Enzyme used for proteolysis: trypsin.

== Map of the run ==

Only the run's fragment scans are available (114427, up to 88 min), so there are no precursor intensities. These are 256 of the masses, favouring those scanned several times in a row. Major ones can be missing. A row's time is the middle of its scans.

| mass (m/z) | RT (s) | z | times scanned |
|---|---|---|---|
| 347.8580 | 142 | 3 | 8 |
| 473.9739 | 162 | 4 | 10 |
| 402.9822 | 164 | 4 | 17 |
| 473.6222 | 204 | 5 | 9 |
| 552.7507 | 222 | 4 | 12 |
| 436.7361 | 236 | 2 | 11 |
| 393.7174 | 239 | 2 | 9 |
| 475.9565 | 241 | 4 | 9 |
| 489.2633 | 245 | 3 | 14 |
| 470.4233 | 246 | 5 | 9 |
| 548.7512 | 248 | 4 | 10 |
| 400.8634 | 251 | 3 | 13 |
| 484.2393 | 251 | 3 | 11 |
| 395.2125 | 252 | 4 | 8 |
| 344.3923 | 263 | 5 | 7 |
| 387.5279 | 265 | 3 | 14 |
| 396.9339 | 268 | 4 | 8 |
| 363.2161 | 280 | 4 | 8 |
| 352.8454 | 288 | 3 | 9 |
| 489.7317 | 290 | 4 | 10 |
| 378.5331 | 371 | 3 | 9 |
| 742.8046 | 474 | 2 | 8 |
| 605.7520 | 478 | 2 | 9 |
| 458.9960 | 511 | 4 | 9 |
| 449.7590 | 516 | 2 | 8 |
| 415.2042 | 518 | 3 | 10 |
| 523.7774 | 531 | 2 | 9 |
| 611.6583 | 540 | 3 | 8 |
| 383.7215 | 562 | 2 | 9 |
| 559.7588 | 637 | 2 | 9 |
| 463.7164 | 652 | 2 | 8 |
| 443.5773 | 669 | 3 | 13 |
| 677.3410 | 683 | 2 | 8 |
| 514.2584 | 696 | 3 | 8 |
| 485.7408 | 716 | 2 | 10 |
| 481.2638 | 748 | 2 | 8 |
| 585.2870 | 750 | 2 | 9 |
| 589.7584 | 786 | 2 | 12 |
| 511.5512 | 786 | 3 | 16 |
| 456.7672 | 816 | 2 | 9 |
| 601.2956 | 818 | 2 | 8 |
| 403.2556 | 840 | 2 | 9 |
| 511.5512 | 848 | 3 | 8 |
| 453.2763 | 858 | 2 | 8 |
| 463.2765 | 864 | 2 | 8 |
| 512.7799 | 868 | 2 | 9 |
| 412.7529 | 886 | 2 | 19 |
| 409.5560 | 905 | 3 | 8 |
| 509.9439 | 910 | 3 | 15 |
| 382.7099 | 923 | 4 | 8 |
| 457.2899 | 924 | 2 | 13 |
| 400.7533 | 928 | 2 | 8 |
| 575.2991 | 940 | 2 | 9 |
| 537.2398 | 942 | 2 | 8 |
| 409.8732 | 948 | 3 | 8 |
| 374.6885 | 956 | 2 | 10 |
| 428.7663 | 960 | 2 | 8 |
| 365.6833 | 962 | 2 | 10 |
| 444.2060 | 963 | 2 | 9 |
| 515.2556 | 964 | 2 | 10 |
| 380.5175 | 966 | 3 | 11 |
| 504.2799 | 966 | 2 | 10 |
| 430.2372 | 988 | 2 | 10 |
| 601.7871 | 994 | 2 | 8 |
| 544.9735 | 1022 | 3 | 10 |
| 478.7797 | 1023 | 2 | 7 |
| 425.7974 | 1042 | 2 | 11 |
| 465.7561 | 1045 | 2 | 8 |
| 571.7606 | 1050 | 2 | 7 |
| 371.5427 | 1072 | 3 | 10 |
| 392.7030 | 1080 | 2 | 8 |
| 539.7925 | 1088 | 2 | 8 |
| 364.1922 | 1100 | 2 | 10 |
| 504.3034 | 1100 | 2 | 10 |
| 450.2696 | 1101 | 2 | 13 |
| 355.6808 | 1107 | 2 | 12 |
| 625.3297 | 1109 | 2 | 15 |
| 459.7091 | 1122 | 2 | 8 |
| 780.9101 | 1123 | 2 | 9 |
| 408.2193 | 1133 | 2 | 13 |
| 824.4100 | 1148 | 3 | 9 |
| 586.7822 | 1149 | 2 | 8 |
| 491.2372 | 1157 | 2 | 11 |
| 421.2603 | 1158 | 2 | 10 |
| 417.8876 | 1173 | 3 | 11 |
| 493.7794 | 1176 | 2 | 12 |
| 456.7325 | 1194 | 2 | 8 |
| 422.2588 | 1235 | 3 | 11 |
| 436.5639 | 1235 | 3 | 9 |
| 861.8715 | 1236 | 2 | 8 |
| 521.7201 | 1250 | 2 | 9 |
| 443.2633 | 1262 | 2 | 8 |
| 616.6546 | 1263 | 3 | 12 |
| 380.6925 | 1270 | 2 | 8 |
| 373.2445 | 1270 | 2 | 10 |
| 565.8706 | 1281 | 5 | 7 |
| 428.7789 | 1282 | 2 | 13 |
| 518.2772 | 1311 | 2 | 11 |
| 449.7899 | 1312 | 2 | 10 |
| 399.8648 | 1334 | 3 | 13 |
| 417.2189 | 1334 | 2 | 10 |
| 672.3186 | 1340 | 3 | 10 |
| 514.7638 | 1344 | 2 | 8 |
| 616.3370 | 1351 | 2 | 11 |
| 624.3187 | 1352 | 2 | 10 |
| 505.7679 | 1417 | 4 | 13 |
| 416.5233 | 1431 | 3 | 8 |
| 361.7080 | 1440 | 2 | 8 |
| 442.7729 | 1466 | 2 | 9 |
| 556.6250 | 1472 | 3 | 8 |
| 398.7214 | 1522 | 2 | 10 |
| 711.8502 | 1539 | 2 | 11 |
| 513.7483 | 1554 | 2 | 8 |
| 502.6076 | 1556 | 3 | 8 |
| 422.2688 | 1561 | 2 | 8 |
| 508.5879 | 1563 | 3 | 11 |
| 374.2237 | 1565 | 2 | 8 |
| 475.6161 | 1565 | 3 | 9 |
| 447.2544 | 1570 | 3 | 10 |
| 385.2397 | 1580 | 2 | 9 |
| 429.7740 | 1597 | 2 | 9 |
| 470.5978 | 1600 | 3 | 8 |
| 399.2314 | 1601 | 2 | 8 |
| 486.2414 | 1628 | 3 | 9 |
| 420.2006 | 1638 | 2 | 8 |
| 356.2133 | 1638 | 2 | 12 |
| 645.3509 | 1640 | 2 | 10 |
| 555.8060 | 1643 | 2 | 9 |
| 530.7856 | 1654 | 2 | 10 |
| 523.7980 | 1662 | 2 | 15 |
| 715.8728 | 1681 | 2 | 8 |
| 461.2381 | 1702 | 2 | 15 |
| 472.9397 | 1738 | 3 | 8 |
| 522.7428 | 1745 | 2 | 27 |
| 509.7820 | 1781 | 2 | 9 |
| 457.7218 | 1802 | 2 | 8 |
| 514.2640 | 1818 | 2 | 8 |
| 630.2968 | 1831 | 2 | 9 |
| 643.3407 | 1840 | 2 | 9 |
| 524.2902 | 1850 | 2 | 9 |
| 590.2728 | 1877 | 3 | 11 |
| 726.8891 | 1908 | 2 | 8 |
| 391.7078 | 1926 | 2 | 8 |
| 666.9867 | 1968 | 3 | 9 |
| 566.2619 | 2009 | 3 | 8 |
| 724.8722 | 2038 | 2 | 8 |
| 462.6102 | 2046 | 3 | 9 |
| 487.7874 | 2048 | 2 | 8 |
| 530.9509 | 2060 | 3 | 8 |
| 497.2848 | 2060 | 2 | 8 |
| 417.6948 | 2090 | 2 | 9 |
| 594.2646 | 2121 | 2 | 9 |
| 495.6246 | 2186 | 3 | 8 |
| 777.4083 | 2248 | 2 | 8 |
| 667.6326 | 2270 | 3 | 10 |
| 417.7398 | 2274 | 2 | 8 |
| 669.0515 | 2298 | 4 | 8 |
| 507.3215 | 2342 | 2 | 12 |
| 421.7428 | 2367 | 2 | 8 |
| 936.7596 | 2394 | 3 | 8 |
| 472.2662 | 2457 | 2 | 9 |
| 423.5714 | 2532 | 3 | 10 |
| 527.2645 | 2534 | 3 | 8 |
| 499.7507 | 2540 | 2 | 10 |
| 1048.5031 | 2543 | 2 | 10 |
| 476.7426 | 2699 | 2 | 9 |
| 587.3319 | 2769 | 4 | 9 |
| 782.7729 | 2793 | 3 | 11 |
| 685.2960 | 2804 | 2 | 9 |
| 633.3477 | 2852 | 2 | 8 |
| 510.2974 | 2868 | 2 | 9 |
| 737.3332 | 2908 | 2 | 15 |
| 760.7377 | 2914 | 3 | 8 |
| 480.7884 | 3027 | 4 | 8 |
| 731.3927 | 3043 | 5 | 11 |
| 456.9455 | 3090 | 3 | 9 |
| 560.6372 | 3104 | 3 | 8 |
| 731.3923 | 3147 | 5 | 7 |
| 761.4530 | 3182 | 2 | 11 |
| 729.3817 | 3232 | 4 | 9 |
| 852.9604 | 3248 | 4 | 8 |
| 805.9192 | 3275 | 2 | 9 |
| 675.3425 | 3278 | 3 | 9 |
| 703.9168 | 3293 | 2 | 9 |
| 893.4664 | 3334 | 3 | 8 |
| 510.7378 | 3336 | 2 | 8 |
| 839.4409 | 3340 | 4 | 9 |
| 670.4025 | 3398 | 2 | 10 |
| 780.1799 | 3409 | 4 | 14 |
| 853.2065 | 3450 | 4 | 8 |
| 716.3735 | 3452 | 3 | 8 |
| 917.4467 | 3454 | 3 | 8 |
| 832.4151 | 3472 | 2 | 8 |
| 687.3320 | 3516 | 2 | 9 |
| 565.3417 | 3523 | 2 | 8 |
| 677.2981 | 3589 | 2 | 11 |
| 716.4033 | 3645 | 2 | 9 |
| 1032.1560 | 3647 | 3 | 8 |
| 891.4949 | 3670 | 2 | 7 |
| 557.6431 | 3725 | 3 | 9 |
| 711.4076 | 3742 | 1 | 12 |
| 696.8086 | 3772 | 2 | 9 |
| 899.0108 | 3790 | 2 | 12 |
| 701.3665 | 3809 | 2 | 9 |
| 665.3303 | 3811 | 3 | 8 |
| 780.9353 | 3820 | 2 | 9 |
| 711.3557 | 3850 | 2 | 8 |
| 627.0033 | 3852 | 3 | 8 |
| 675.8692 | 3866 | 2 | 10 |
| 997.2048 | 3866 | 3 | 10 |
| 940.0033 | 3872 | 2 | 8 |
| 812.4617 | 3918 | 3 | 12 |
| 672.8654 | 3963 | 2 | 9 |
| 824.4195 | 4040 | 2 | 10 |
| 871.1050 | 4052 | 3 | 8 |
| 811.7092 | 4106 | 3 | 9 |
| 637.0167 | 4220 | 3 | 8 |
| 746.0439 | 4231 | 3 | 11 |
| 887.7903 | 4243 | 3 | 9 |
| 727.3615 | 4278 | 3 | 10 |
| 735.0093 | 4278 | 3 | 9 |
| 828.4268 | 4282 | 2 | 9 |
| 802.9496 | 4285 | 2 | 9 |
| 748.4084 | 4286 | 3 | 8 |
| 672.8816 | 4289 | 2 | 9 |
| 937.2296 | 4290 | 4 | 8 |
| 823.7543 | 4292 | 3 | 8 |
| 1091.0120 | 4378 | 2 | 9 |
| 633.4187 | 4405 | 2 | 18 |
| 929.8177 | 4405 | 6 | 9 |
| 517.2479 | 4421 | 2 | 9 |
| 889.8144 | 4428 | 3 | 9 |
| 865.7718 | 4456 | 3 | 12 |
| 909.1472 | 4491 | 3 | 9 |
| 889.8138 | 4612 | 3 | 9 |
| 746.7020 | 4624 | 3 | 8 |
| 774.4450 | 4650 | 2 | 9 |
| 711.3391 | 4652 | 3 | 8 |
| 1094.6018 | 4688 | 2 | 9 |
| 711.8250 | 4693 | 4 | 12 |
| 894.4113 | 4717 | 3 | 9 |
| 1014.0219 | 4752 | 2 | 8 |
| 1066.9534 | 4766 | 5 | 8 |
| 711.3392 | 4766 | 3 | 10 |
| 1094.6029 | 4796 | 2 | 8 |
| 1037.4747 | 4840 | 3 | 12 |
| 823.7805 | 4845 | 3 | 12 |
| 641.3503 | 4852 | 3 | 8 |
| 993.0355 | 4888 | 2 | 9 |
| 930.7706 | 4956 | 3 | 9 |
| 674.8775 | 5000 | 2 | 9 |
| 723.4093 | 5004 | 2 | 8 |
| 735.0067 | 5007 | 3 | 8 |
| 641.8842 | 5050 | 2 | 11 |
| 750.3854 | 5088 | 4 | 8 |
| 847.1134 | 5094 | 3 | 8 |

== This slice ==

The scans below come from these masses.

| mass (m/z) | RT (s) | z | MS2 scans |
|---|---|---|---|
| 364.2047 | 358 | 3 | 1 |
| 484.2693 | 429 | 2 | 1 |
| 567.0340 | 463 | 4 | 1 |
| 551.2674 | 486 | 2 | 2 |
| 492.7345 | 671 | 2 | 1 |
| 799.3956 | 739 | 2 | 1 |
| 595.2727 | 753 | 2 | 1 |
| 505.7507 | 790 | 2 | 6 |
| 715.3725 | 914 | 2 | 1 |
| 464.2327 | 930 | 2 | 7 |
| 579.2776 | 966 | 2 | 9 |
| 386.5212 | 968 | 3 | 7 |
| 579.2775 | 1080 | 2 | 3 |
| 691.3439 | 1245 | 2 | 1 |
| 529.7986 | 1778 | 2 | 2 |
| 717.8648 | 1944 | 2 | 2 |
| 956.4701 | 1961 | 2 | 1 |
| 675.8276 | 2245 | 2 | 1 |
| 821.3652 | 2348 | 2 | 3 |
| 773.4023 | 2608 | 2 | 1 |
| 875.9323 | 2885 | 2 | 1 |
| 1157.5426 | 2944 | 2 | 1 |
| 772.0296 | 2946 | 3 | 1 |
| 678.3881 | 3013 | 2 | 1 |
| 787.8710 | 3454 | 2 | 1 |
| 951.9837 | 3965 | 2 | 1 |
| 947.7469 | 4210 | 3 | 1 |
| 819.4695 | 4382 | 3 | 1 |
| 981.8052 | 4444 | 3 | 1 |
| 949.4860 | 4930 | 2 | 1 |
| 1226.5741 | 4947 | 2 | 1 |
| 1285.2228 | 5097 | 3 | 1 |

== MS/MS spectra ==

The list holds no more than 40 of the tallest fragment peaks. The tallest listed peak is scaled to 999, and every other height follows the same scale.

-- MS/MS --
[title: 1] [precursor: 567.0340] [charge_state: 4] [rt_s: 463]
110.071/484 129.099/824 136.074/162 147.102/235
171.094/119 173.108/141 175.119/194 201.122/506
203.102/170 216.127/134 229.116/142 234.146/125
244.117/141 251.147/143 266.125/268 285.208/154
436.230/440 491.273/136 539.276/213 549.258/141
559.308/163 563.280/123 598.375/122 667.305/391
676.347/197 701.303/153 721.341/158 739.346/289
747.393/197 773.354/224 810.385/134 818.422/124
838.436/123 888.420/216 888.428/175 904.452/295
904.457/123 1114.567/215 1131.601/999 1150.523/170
Peak labels: {"immonium H": 110.071, "y7-H2O": 773.354, "y8": 888.428, "b11": 1150.523, "y2": 234.146}
Top candidate: SKPSSSSQSHHILPEDVVDSK via the M+1 peak
Posterior probability: 0.55

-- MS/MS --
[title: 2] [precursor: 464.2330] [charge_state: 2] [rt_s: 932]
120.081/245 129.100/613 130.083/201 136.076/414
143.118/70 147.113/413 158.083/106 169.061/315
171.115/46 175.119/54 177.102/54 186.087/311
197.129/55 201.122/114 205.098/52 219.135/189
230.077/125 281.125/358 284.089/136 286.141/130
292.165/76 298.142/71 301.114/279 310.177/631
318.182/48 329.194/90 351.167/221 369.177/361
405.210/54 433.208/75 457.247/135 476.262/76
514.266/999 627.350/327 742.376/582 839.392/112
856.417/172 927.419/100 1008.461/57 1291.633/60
Peak labels: {"y4": 514.266, "y2": 310.177, "y1-H2O": 129.100, "y6": 742.376, "immonium Y": 136.076, "y1": 147.113, "y5": 627.350, "b2-NH3": 169.061, "b2": 186.087, "b3": 301.114, "immonium F": 120.081, "y7": 856.417, "b3-NH3": 284.089, "y3": 457.247, "int. DIG": 286.141, "int. ND": 230.077, "y7-NH3": 839.392, "y2-H2O": 292.165, "int. DIGF": 433.208, "int. GF-CO": 177.102, "int. GF": 205.098, "int. IGF": 318.182}
Top candidate: ANDIGFYK
Posterior probability: 0.99

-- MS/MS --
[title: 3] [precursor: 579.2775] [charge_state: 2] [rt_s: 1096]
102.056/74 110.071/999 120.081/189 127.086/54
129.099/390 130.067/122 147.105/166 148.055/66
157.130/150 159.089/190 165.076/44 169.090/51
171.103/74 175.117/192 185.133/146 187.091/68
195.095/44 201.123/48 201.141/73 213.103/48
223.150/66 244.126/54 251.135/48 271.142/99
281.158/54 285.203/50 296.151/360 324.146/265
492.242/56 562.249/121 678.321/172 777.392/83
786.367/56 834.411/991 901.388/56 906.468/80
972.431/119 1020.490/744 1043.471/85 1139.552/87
Peak labels: {"immonium H": 110.071, "y7": 834.411, "y8": 1020.490, "a2": 296.151, "b2": 324.146, "y1": 175.117, "immonium W": 159.089, "y5": 678.321, "y6": 777.392, "immonium E": 102.056, "y4": 492.242}
Top candidate: HWGVWTSER
Posterior probability: 0.99

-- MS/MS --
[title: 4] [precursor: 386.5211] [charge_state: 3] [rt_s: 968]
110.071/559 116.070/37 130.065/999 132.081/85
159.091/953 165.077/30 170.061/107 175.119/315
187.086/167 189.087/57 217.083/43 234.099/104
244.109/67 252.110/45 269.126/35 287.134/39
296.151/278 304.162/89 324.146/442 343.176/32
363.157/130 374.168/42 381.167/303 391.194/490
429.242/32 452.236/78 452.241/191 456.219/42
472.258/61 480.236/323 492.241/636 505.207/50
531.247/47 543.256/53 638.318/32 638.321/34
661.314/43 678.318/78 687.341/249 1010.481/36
Same neutral mass as scan 3, at another charge, but 2 min earlier. The peaks in common include scan 3's b2, y1, y4 and y5.
Peak labels: {"immonium W": 159.091, "y4": 492.241, "immonium H": 110.071, "y3": 391.194, "b2": 324.146, "b4": 480.236, "y1": 175.119, "b3": 381.167, "a2": 296.151, "a4": 452.241, "b3-H2O": 363.157, "y2": 304.162, "y5": 678.318, "int. WG": 244.109, "int. TS": 189.087, "int. SE": 217.083, "y3-NH3": 374.168, "y2-NH3": 287.134, "int. WGV": 343.176}
Top candidate: HWGVWTSER
Posterior probability: 0.99

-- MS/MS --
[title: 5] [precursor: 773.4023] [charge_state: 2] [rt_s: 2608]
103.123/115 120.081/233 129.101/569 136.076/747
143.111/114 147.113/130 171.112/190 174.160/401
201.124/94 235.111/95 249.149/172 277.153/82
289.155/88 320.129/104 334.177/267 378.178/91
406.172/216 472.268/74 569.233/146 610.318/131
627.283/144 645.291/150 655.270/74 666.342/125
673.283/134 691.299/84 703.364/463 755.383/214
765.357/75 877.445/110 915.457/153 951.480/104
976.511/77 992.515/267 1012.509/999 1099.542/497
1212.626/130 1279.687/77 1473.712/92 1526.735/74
Peak labels: {"y9": 1012.509, "immonium Y": 136.076, "y1-H2O": 129.101, "y10": 1099.542, "b3": 334.177, "immonium F": 120.081, "b2": 171.112, "y8": 915.457, "y5": 610.318, "y11": 1212.626, "y1": 147.113, "int. LS": 201.124, "int. YL": 277.153}
Top candidate: VAYLSPGTFAQYTK
Posterior probability: 0.99

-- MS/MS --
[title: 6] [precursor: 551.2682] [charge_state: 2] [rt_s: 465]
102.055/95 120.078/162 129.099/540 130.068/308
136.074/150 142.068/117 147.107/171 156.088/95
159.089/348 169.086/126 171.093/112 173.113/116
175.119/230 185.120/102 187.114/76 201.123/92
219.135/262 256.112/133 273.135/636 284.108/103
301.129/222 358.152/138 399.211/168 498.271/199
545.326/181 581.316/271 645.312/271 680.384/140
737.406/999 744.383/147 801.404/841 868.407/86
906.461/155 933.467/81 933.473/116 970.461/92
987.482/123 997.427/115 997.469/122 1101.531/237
Peak labels: {"y7-CH4SO": 737.406, "y7": 801.404, "a2": 273.135, "immonium W": 159.089, "y5": 645.312, "y5-CH4SO": 581.316, "precursor": 1101.531, "y1": 175.119, "b2": 301.129, "y3": 399.211, "y6": 744.383, "y6-CH4SO": 680.384, "b3": 358.152, "y8": 987.482, "y8-NH3": 970.461}
Top candidate: NWGVM(ox)VSHR
Posterior probability: 0.99

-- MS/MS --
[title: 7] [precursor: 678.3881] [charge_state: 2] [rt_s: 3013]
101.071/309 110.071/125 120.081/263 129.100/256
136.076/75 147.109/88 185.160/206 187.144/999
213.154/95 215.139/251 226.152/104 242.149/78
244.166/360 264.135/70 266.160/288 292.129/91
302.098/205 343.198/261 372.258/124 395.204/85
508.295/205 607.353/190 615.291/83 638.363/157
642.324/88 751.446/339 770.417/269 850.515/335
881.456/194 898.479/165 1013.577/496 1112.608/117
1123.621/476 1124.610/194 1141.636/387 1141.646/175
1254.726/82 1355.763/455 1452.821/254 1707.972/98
Peak labels: {"a2": 187.144, "y8": 1013.577, "y9-H2O": 1123.621, "precursor": 1355.763, "y9": 1141.636, "y2": 244.166, "y6": 751.446, "y7": 850.515, "immonium Q": 101.071, "int. HK": 266.160, "b3": 343.198, "b2": 215.139, "y9-NH3": 1124.610, "y5": 638.363, "immonium H": 110.071, "y3": 372.258, "b9": 1112.608, "int. QY": 292.129, "int. EHK": 395.204, "y10": 1254.726, "int. IQ": 242.149, "immonium Y": 136.076, "int. QY-CO": 264.135}
Top candidate: TIQYVLEHKPK
Posterior probability: 0.99

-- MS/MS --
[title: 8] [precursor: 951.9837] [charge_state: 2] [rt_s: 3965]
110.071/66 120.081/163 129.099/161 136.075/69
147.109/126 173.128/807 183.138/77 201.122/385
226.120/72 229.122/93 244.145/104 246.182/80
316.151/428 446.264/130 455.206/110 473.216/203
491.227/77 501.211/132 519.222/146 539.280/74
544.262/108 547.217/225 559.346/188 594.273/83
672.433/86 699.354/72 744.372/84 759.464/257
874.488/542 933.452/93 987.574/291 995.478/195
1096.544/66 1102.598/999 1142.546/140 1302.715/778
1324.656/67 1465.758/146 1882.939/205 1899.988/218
Peak labels: {"y5": 559.346, "y4": 446.264, "y6": 672.433, "y2": 246.182}
Top candidate: MDNSRDLNLDGIIAEVK
Posterior probability: 0.80

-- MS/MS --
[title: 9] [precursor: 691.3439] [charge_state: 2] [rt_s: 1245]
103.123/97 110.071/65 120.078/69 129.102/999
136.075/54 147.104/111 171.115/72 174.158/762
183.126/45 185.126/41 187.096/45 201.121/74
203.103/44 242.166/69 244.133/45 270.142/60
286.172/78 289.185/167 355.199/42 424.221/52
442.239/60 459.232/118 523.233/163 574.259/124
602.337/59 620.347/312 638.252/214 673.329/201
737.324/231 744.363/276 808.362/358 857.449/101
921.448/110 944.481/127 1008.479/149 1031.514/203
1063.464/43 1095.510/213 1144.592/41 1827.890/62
Peak labels: {"y8": 808.362, "y8-CH4SO": 744.363, "y7": 737.324, "y6": 638.252, "y11": 1095.510, "y11-CH4SO": 1031.514, "y7-CH4SO": 673.329, "y5": 523.233, "y10": 1008.479, "y10-CH4SO": 944.481, "y6-CH4SO": 574.259, "y5-CH4SO": 459.232, "y9": 921.448, "y9-CH4SO": 857.449, "b3": 286.172, "b4-H2O": 355.199, "y12-CH4SO": 1144.592}
Top candidate: TALSSLAVDGGM(ox)SR via the M+1 peak
Posterior probability: 0.99

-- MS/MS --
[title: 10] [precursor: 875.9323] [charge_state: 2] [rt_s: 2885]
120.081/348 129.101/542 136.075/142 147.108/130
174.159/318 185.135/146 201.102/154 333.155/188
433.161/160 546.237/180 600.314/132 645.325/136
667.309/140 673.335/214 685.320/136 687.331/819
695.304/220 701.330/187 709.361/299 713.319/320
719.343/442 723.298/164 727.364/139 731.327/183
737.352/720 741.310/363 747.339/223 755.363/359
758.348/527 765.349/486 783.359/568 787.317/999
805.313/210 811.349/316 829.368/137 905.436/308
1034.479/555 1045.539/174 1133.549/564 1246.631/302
Peak labels: {"y6": 687.331, "y10": 1133.549, "y9": 1034.479, "y1-H2O": 129.101, "immonium F": 120.081, "y8": 905.436, "y11": 1246.631, "int. FGQ": 333.155, "b6-H2O": 600.314}
Top candidate: ATFGQLVEFAPNEEAK
Posterior probability: 0.90

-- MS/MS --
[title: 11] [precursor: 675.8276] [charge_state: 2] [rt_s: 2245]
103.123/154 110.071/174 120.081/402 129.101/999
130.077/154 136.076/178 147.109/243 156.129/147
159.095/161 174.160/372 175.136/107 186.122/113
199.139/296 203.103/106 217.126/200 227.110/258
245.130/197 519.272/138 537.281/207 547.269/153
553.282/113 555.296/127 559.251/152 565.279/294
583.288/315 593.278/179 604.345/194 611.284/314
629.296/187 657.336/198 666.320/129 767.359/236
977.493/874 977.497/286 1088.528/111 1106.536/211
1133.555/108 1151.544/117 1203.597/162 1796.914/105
Peak labels: {"y8": 977.493, "immonium F": 120.081, "y6": 767.359, "y9": 1106.536, "b2": 245.130, "y10": 1203.597, "y5": 666.320, "y9-H2O": 1088.528}
Top candidate: FPEPLTEENFK
Posterior probability: 0.90

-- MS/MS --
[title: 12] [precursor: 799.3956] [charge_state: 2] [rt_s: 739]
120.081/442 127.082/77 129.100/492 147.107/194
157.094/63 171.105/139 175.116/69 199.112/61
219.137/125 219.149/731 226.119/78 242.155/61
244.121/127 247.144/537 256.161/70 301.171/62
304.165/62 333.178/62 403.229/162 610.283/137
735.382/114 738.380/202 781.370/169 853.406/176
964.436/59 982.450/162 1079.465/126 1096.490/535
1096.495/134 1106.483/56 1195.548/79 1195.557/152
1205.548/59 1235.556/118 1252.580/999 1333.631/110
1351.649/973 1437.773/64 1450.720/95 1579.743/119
Peak labels: {"y11": 1252.580, "y12": 1351.649, "a2": 219.149, "b2": 247.144, "y9": 1096.490, "immonium F": 120.081, "y6": 738.380, "y7": 853.406, "y8": 982.450, "y10": 1195.557, "y5": 610.283, "y9-NH3": 1079.465, "y11-NH3": 1235.556, "y12-H2O": 1333.631, "y13": 1450.720, "y3": 333.178, "y8-H2O": 964.436}
Top candidate: FVVGVNEDKYNGEK
Posterior probability: 0.99

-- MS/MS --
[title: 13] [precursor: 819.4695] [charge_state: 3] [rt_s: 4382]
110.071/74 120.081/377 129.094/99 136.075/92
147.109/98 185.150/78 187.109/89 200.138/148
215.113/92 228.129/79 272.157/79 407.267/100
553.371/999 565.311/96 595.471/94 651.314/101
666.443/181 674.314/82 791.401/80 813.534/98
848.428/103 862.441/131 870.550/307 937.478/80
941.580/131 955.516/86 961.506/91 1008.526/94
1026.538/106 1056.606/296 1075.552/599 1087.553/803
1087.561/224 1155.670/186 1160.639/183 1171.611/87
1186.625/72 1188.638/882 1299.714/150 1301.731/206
Peak labels: {"y5": 553.371, "b11": 1188.638, "b10": 1075.552, "immonium F": 120.081, "y8": 870.550, "y10": 1056.606, "b12": 1301.731, "y11": 1155.670, "a11": 1160.639, "y6": 666.443, "a2": 200.138, "y9": 941.580, "y7++": 407.267, "y7": 813.534, "b5": 565.311, "b11-NH3": 1171.611, "immonium H": 110.071}
Top candidate: NISIHPLNEGLIVDAGFLPPLVK
Posterior probability: 0.90

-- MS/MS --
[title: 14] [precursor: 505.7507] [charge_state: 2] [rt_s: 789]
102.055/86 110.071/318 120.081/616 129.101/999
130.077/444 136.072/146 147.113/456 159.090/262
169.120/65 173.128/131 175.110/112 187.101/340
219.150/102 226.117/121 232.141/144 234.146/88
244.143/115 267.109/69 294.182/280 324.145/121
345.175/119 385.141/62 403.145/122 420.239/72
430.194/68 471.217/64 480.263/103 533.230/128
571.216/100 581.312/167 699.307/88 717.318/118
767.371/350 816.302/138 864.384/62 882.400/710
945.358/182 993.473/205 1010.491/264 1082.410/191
Peak labels: {"y1-H2O": 129.101, "y7": 882.400, "immonium F": 120.081, "y1": 147.113, "y6": 767.371, "y2": 294.182, "precursor": 1010.491, "immonium W": 159.090, "y4": 581.312, "int. DADT": 403.145, "b2-H2O": 226.117, "b6": 717.318, "y3": 480.263, "b6-H2O": 699.307, "b4": 430.194, "b7": 864.384}
Top candidate: KDADTWFK
Posterior probability: 0.99

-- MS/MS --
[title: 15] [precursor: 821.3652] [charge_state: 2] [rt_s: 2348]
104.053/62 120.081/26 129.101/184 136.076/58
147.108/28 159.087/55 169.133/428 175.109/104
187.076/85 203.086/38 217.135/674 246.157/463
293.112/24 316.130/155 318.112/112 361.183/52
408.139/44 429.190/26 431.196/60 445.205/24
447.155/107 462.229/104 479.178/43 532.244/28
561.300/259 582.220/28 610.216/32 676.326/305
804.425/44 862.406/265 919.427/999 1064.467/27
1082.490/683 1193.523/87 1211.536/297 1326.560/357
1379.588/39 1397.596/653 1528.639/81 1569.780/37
Peak labels: {"y8": 919.427, "y9": 1082.490, "a2": 217.135, "y12": 1397.596, "y2": 246.157, "y11": 1326.560, "y6": 676.326, "y10": 1211.536, "y7": 862.406, "y5": 561.300, "int. MAD": 318.112, "int. MADE": 447.155, "y4": 462.229, "y10-H2O": 1193.523, "y13": 1528.639, "immonium M": 104.053, "b4": 431.196, "immonium Y": 136.076, "y3": 361.183, "int. DEY": 408.139, "int. ADEY": 479.178, "y12-H2O": 1379.588, "int. MA": 203.086, "int. EY": 293.112, "y4-NH3": 445.205}
Top candidate: IMADEYGWDVTDAR
Posterior probability: 0.99

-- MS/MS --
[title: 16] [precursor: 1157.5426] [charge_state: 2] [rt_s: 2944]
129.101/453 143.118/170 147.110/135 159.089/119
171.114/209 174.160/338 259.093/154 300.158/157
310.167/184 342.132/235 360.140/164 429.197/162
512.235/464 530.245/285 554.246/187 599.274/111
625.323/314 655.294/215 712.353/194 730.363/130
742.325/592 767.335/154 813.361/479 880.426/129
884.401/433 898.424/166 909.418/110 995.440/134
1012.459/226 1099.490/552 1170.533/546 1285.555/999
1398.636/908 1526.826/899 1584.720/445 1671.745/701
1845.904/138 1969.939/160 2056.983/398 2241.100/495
Peak labels: {"y12": 1285.555, "y13": 1398.636, "y15": 1671.745, "y6": 742.325, "y10": 1099.490, "y11": 1170.533, "y7": 813.361, "b5-H2O": 512.235, "y1-H2O": 129.101, "y14": 1584.720, "y8": 884.401, "b6-H2O": 625.323, "b5": 530.245, "int. EET-H2O": 342.132, "y9": 1012.459, "y5": 655.294, "b2": 171.114, "b7-H2O": 712.353, "y4": 554.246, "a2": 143.118, "b8-H2O": 898.424, "int. EET": 360.140, "b4": 429.197, "b3": 300.158, "int. EE": 259.093, "y1": 147.110, "y9-NH3": 995.440, "b7": 730.363, "immonium W": 159.089}
Top candidate: AVEETISWLDASQAASTDEYK
Posterior probability: 0.99

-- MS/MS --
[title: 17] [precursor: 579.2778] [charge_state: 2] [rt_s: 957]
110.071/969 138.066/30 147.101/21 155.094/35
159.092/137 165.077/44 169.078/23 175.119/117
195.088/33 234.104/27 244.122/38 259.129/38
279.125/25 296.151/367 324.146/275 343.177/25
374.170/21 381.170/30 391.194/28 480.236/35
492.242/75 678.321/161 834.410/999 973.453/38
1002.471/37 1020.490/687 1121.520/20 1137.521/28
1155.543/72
Same neutral mass as scan 4, at another charge and at about the same time. Recurring here: that scan's b2, b3, b4, y1, y3, y4 and y5.
Peak labels: {"y7": 834.410, "immonium H": 110.071, "y8": 1020.490, "a2": 296.151, "b2": 324.146, "y5": 678.321, "immonium W": 159.092, "y1": 175.119, "y4": 492.242, "y8-H2O": 1002.471, "b4": 480.236, "b3": 381.170, "y3": 391.194, "int. WGV": 343.177, "y3-NH3": 374.170}
Top candidate: HWGVWTSER
Posterior probability: 0.99

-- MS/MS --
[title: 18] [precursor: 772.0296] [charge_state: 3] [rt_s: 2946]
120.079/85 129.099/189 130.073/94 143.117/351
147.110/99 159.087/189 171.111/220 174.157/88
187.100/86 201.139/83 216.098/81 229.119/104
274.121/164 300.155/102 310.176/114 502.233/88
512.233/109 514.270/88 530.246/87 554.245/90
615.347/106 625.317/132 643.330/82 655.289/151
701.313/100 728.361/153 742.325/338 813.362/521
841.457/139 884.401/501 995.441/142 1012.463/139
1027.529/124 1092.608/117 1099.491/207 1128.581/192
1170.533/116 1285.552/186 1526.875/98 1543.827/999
The same neutral mass as scan 16, at another charge and at about the same time. The peaks in common include that scan's y5, y6, y7, y8, y9, y10, y11 and y12.
Peak labels: {"y7": 813.362, "y8": 884.401, "a2": 143.117, "y6": 742.325, "b2": 171.111, "y10": 1099.491, "y12": 1285.552, "int. SW": 274.121, "y5": 655.289, "y9": 1012.463, "b6-H2O": 625.317, "y11": 1170.533, "y2": 310.176, "b5-H2O": 512.233, "int. VE": 229.119, "b3": 300.155, "y1": 147.110, "y4": 554.245, "int. SWLD": 502.233, "b5": 530.246, "b6": 643.330, "int. SQ": 216.098}
Top candidate: AVEETISWLDASQAASTDEYK
Posterior probability: 0.99
Another precursor seems to contribute: EDAVTWLVDGQPGR, 2+, precursor 771.88. Ions: y5 514.270, y8 841.457, y9 1027.529, y10 1128.581

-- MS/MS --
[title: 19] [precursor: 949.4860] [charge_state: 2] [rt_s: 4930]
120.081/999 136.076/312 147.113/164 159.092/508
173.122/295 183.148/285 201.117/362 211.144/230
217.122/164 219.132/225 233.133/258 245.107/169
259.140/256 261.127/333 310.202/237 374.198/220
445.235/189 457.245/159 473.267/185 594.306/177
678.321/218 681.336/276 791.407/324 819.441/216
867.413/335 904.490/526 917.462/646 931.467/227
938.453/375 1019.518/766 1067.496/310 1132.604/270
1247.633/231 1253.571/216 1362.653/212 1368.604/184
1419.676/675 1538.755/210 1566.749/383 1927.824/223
Peak labels: {"immonium F": 120.081, "b8": 1019.518, "b12": 1419.676, "b7": 904.490, "b13": 1566.749, "b6": 791.407, "immonium Y": 136.076, "b9": 1132.604, "b10": 1247.633, "y2": 219.132, "b5": 678.321, "b11": 1362.653, "a13": 1538.755}
Top candidate: RTEYQLLDIDDGFLSL
Posterior probability: 0.99

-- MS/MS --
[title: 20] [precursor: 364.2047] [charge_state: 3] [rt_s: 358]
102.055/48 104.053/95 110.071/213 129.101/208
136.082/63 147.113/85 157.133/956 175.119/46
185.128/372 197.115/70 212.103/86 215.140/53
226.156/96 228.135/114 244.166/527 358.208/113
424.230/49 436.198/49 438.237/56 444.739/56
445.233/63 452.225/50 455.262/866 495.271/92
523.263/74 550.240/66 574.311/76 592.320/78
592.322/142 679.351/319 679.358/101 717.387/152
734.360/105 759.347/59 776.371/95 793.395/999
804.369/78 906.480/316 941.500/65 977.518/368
Peak labels: {"y7": 793.395, "a2": 157.133, "y4": 455.262, "y2": 244.166, "b2": 185.128, "y9": 977.518, "y6": 679.351, "y8": 906.480, "immonium H": 110.071, "y1-H2O": 129.101, "y4++": 228.135, "y3": 358.208, "y2-H2O": 226.156, "y7-NH3": 776.371, "int. PN": 212.103, "y1": 147.113, "y5": 592.320, "y8-NH3++": 445.233, "y4-NH3": 438.237, "y8-H2O++": 444.739, "int. LNSH": 452.225}
Top candidate: LALNSHPNPK
Posterior probability: 0.99

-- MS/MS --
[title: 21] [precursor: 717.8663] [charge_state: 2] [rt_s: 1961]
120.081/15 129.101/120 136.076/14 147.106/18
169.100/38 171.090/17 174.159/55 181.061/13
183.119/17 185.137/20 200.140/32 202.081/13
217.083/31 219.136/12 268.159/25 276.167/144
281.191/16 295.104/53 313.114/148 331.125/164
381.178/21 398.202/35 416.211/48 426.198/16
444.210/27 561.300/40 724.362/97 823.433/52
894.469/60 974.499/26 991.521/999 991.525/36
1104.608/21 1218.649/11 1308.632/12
Peak labels: {"y9": 991.521, "b3": 331.125, "b3-H2O": 313.114, "y2": 276.167, "y6": 724.362, "y8": 894.469, "y7": 823.433, "y5": 561.300, "b2": 217.083, "b4": 444.210, "y9-NH3": 974.499, "y10": 1104.608, "b4-H2O": 426.198, "immonium Y": 136.076, "int. SN": 202.081, "y11": 1218.649}
Top candidate: ESNIPAVYGIDTR
Posterior probability: 0.99

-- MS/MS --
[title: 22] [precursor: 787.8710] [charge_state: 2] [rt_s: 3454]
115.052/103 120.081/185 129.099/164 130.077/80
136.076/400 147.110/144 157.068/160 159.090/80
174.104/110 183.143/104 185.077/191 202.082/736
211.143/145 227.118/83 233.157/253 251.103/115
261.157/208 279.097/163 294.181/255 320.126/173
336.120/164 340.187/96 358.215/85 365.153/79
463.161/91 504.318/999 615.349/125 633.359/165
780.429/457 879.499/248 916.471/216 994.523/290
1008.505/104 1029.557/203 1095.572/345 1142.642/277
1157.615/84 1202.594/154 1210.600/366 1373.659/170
Peak labels: {"y4": 504.318, "b2": 202.082, "y6": 780.429, "immonium Y": 136.076, "y10": 1210.600, "y9": 1095.572, "y8": 994.523, "y2": 294.181, "y7": 879.499, "immonium F": 120.081, "y11": 1373.659, "y5": 633.359, "int. YD": 279.097, "int. PL": 211.143, "y1": 147.110, "y5-H2O": 615.349, "int. YD-CO": 251.103, "int. EPL": 340.187, "int. PLF": 358.215}
Top candidate: SNYDTDVFEPLFK
Posterior probability: 0.99

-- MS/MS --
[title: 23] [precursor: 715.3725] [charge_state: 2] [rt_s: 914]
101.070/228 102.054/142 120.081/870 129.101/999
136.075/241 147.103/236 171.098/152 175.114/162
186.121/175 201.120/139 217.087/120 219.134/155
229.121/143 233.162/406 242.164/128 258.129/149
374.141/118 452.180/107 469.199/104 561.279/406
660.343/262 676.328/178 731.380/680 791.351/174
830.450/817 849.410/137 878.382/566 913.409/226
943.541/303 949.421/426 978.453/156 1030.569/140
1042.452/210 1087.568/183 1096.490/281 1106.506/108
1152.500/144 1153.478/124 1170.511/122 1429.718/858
Peak labels: {"y8": 830.450, "y7": 731.380, "y5": 561.279, "y9": 943.541, "y6": 660.343, "immonium Q": 101.070, "y11": 1087.568, "b2": 229.121, "y10": 1030.569, "a2": 201.120, "b5-H2O": 469.199}
Top candidate: LDNGSIVAVSQGNR
Posterior probability: 0.99
Another precursor seems to contribute: GKLDEEYSEFASDDEKER, 3+, precursor 716.32. Ions: y5 676.328, y6 791.351, y8 949.421, y9 1096.490

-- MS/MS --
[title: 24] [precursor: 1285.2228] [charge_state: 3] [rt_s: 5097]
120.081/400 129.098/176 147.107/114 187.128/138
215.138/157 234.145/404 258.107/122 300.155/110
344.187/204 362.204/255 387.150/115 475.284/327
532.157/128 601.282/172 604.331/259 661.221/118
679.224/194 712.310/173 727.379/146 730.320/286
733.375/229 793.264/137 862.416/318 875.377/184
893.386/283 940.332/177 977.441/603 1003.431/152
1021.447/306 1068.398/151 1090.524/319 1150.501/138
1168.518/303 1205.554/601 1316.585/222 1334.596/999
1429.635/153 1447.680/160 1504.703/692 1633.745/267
Peak labels: {"y11": 1334.596, "y13": 1504.703, "y8": 977.441, "y10": 1205.554, "y2": 234.145, "immonium F": 120.081, "y4": 475.284, "y9": 1090.524, "y7": 862.416, "b8": 1021.447, "b9": 1168.518, "b6": 730.320, "b7": 893.386, "y14": 1633.745, "y5": 604.331, "y3": 362.204, "y6": 733.375, "y11-H2O": 1316.585, "b7-H2O": 875.377, "b6-H2O": 712.310, "b5": 601.282, "y12": 1447.680, "b2": 215.138, "b11": 1429.635, "b8-H2O": 1003.431, "b9-H2O": 1150.501, "int. EQ": 258.107, "int. EQE": 387.150, "int. LEG": 300.155}
Top candidate: TLEQEEYQFNFDGDEDFLEGIEDLDEEELQSK
Posterior probability: 0.99

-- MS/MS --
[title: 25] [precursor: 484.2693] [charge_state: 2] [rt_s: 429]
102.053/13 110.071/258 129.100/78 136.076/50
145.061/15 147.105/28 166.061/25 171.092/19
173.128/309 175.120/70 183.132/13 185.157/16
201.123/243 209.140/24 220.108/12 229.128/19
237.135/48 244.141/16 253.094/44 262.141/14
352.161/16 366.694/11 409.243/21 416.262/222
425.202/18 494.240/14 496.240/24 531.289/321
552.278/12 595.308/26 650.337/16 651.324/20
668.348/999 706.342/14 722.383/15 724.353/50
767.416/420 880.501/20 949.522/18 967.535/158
Peak labels: {"y6": 668.348, "y7": 767.416, "y5": 531.289, "a2": 173.128, "immonium H": 110.071, "b2": 201.123, "y4": 416.262, "precursor": 967.535, "y1": 175.120, "int. VH": 237.135, "int. HD": 253.094, "int. VH-CO": 209.140, "y8": 880.501, "y6-NH3": 651.324, "y2-NH3": 229.128, "y6-H2O": 650.337, "int. VHD": 352.161, "b7": 722.383, "b5": 552.278}
Top candidate: SLVHDGLAR
Posterior probability: 0.99

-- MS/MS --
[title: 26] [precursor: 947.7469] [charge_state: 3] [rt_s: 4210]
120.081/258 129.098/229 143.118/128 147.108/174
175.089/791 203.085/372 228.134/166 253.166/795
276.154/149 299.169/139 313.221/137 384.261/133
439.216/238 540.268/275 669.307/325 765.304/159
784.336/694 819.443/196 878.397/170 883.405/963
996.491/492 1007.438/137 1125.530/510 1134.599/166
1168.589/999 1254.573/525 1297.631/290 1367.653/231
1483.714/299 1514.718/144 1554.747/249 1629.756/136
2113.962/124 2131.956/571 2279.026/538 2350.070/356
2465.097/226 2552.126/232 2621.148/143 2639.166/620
Peak labels: {"y7": 883.405, "a2": 175.089, "y6": 784.336, "y23": 2639.166, "y18": 2131.956, "y19": 2279.026, "y10": 1254.573, "y9": 1125.530, "y8": 996.491, "b2": 203.085, "y20": 2350.070, "y5": 669.307, "y4": 540.268, "immonium F": 120.081, "y3": 439.216, "y22": 2552.126, "y11": 1367.653, "y21": 2465.097, "y2": 276.154, "y12": 1514.718, "y23-H2O": 2621.148, "y13": 1629.756, "y18-H2O": 2113.962}
Top candidate: AMSSDAFGSDDKDFLEEIVDETYEK
Posterior probability: 0.99
Another precursor seems to contribute: GLGIAWEPLTFEEYAAK, 2+, precursor 947.98. Ions: b3 228.134, y10 1168.589, y11 1297.631, y12 1483.714, y13 1554.747

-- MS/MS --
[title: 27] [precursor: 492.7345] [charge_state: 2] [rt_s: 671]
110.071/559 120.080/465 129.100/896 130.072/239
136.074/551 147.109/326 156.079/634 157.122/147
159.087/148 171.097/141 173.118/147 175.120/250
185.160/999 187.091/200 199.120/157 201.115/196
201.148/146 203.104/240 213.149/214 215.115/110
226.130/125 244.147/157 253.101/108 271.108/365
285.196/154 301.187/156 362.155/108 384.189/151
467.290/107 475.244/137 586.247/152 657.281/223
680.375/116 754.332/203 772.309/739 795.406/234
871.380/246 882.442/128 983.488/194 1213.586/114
Peak labels: {"y7": 772.309, "y1": 156.079, "immonium H": 110.071, "y2": 271.108, "y8": 871.380, "y6": 657.281, "y5": 586.247, "y3": 384.189}
Top candidate: IVDASDLDH
Posterior probability: 0.99

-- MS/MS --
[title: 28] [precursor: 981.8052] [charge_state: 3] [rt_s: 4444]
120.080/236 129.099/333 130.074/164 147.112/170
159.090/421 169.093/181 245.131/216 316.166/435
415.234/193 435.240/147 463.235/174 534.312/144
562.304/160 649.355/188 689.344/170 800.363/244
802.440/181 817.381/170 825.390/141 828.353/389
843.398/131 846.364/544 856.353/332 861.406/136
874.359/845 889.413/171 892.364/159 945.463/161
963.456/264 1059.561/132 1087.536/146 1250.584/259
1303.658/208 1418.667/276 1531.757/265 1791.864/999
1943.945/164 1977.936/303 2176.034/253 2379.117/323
Peak labels: {"y15": 1791.864, "b3": 316.166, "immonium W": 159.090, "y19": 2379.117, "y16": 1977.936, "y12": 1418.667, "y13": 1531.757, "b8": 963.456, "y18-NH3": 2176.034, "immonium F": 120.080, "b2": 245.131, "y11": 1303.658, "int. PAFV": 415.234, "y7": 802.440, "b4": 463.235, "y6": 689.344, "y1": 147.112, "b8-H2O": 945.463, "b5": 562.304, "a4": 435.240, "a5": 534.312, "y9": 1059.561}
Top candidate: FPAFVWQSWPYLDEDEKLEGDLQK via the M+3 peak
Posterior probability: 0.95

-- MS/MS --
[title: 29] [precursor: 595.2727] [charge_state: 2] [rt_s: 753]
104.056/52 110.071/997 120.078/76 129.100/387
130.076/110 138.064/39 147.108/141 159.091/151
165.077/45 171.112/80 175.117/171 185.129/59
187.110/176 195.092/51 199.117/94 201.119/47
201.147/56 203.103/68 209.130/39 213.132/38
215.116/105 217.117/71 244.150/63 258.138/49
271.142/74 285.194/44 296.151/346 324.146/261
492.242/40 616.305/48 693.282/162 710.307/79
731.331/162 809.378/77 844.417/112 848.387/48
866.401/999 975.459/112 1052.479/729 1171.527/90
Against scan 4, this peptide measures about 31.99 Da heavier. The peaks in common include that scan's b2, y1 and y4. Moved by the same mass: that scan's y5 to 710.307.
Peak labels: {"y7": 866.401, "immonium H": 110.071, "y8": 1052.479, "a2": 296.151, "b2": 324.146, "y1": 175.117, "y5-NH3": 693.282, "immonium W": 159.091, "y5": 710.307, "y6": 809.378, "y7-H2O": 848.387, "y4": 492.242}
Top candidate: HWGVW(diox)TSER
Posterior probability: 0.90

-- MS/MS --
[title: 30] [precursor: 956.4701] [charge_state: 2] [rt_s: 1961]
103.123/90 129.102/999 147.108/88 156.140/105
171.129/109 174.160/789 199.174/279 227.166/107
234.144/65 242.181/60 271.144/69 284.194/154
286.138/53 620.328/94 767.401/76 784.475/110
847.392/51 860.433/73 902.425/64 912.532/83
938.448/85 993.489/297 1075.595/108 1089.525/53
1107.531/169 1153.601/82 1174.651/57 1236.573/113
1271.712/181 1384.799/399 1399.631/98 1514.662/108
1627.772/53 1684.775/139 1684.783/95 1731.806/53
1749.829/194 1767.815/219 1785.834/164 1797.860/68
Peak labels: {"y1-H2O": 129.102, "y8": 993.489, "y9": 1107.531, "b3": 284.194, "y14": 1684.775, "y10": 1236.573, "y12": 1514.662, "y11": 1399.631, "y5": 620.328, "y6": 767.401, "y15": 1797.860, "y2": 234.144, "int. GLD": 286.138, "y9-H2O": 1089.525, "y13": 1627.772}
Top candidate: IIGLDYENPEFKEESK via the M+1 peak
Posterior probability: 0.99

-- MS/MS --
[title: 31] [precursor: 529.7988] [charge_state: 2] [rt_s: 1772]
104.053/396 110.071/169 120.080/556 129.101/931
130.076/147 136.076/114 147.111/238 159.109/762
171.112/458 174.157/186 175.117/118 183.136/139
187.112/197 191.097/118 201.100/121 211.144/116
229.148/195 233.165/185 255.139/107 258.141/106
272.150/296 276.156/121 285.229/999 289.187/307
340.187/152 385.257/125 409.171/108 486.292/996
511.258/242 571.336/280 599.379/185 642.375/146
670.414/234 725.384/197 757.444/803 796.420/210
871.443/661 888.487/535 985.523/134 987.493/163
Peak labels: {"y4": 486.292, "y1-H2O": 129.101, "y7": 757.444, "y8-NH3": 871.443, "y8": 888.487, "b2": 171.112, "immonium M": 104.053, "y1": 147.111, "y6": 670.414, "y5": 599.379, "int. PIE": 340.187, "y2": 276.156, "y2-H2O": 258.141}
Top candidate: AVMSALPIEK
Posterior probability: 0.99

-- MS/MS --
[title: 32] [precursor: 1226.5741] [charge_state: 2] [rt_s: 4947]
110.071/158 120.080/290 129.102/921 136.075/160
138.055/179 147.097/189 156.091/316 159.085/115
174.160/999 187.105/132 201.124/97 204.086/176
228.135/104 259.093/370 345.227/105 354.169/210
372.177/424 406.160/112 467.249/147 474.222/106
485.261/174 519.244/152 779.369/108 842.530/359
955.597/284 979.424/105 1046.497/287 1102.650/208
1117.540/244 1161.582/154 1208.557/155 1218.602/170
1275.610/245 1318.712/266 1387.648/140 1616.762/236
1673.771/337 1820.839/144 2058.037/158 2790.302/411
Peak labels: {"b3": 372.177, "b2": 259.093, "y16": 1673.771, "immonium F": 120.080, "y9": 1046.497, "y12": 1275.610, "y10": 1117.540, "y15": 1616.762, "b3-H2O": 354.169, "b4": 485.261, "y11": 1218.602, "immonium H": 110.071, "b4-H2O": 467.249, "y17": 1820.839, "y13-NH3": 1387.648}
Top candidate: EEILFFGPDEGTAGFTNWATLH
Posterior probability: 0.90

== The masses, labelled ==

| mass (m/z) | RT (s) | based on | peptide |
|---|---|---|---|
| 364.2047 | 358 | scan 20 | LALNSHPNPK |
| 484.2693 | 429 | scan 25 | SLVHDGLAR |
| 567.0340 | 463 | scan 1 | SKPSSSSQSHHILPEDVVDSK via the M+1 peak (uncertain) |
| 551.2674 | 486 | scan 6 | NWGVM(ox)VSHR |
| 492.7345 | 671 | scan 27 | IVDASDLDH |
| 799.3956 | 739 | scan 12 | FVVGVNEDKYNGEK |
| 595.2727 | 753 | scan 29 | HWGVW(diox)TSER |
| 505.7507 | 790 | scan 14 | KDADTWFK |
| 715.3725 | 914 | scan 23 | LDNGSIVAVSQGNR |
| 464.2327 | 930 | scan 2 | ANDIGFYK |
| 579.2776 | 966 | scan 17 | HWGVWTSER |
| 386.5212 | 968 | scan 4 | HWGVWTSER |
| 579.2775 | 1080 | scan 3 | HWGVWTSER |
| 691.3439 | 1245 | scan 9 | TALSSLAVDGGM(ox)SR via the M+1 peak |
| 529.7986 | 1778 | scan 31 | AVMSALPIEK |
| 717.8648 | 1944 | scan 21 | ESNIPAVYGIDTR |
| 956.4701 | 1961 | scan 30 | IIGLDYENPEFKEESK via the M+1 peak |
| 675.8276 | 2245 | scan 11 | FPEPLTEENFK |
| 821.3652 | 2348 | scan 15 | IMADEYGWDVTDAR |
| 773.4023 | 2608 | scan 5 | VAYLSPGTFAQYTK |
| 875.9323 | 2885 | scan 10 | ATFGQLVEFAPNEEAK |
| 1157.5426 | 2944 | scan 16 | AVEETISWLDASQAASTDEYK |
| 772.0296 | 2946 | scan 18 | AVEETISWLDASQAASTDEYK |
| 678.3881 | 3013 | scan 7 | TIQYVLEHKPK |
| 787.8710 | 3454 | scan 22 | SNYDTDVFEPLFK |
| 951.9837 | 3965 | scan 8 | MDNSRDLNLDGIIAEVK (uncertain) |
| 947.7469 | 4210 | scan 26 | AMSSDAFGSDDKDFLEEIVDETYEK |
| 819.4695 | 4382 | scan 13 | NISIHPLNEGLIVDAGFLPPLVK |
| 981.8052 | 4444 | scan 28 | FPAFVWQSWPYLDEDEKLEGDLQK via the M+3 peak |
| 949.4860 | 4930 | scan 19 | RTEYQLLDIDDGFLSL |
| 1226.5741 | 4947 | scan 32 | EEILFFGPDEGTAGFTNWATLH |
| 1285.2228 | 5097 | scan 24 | TLEQEEYQFNFDGDEDFLEGIEDLDEEELQSK |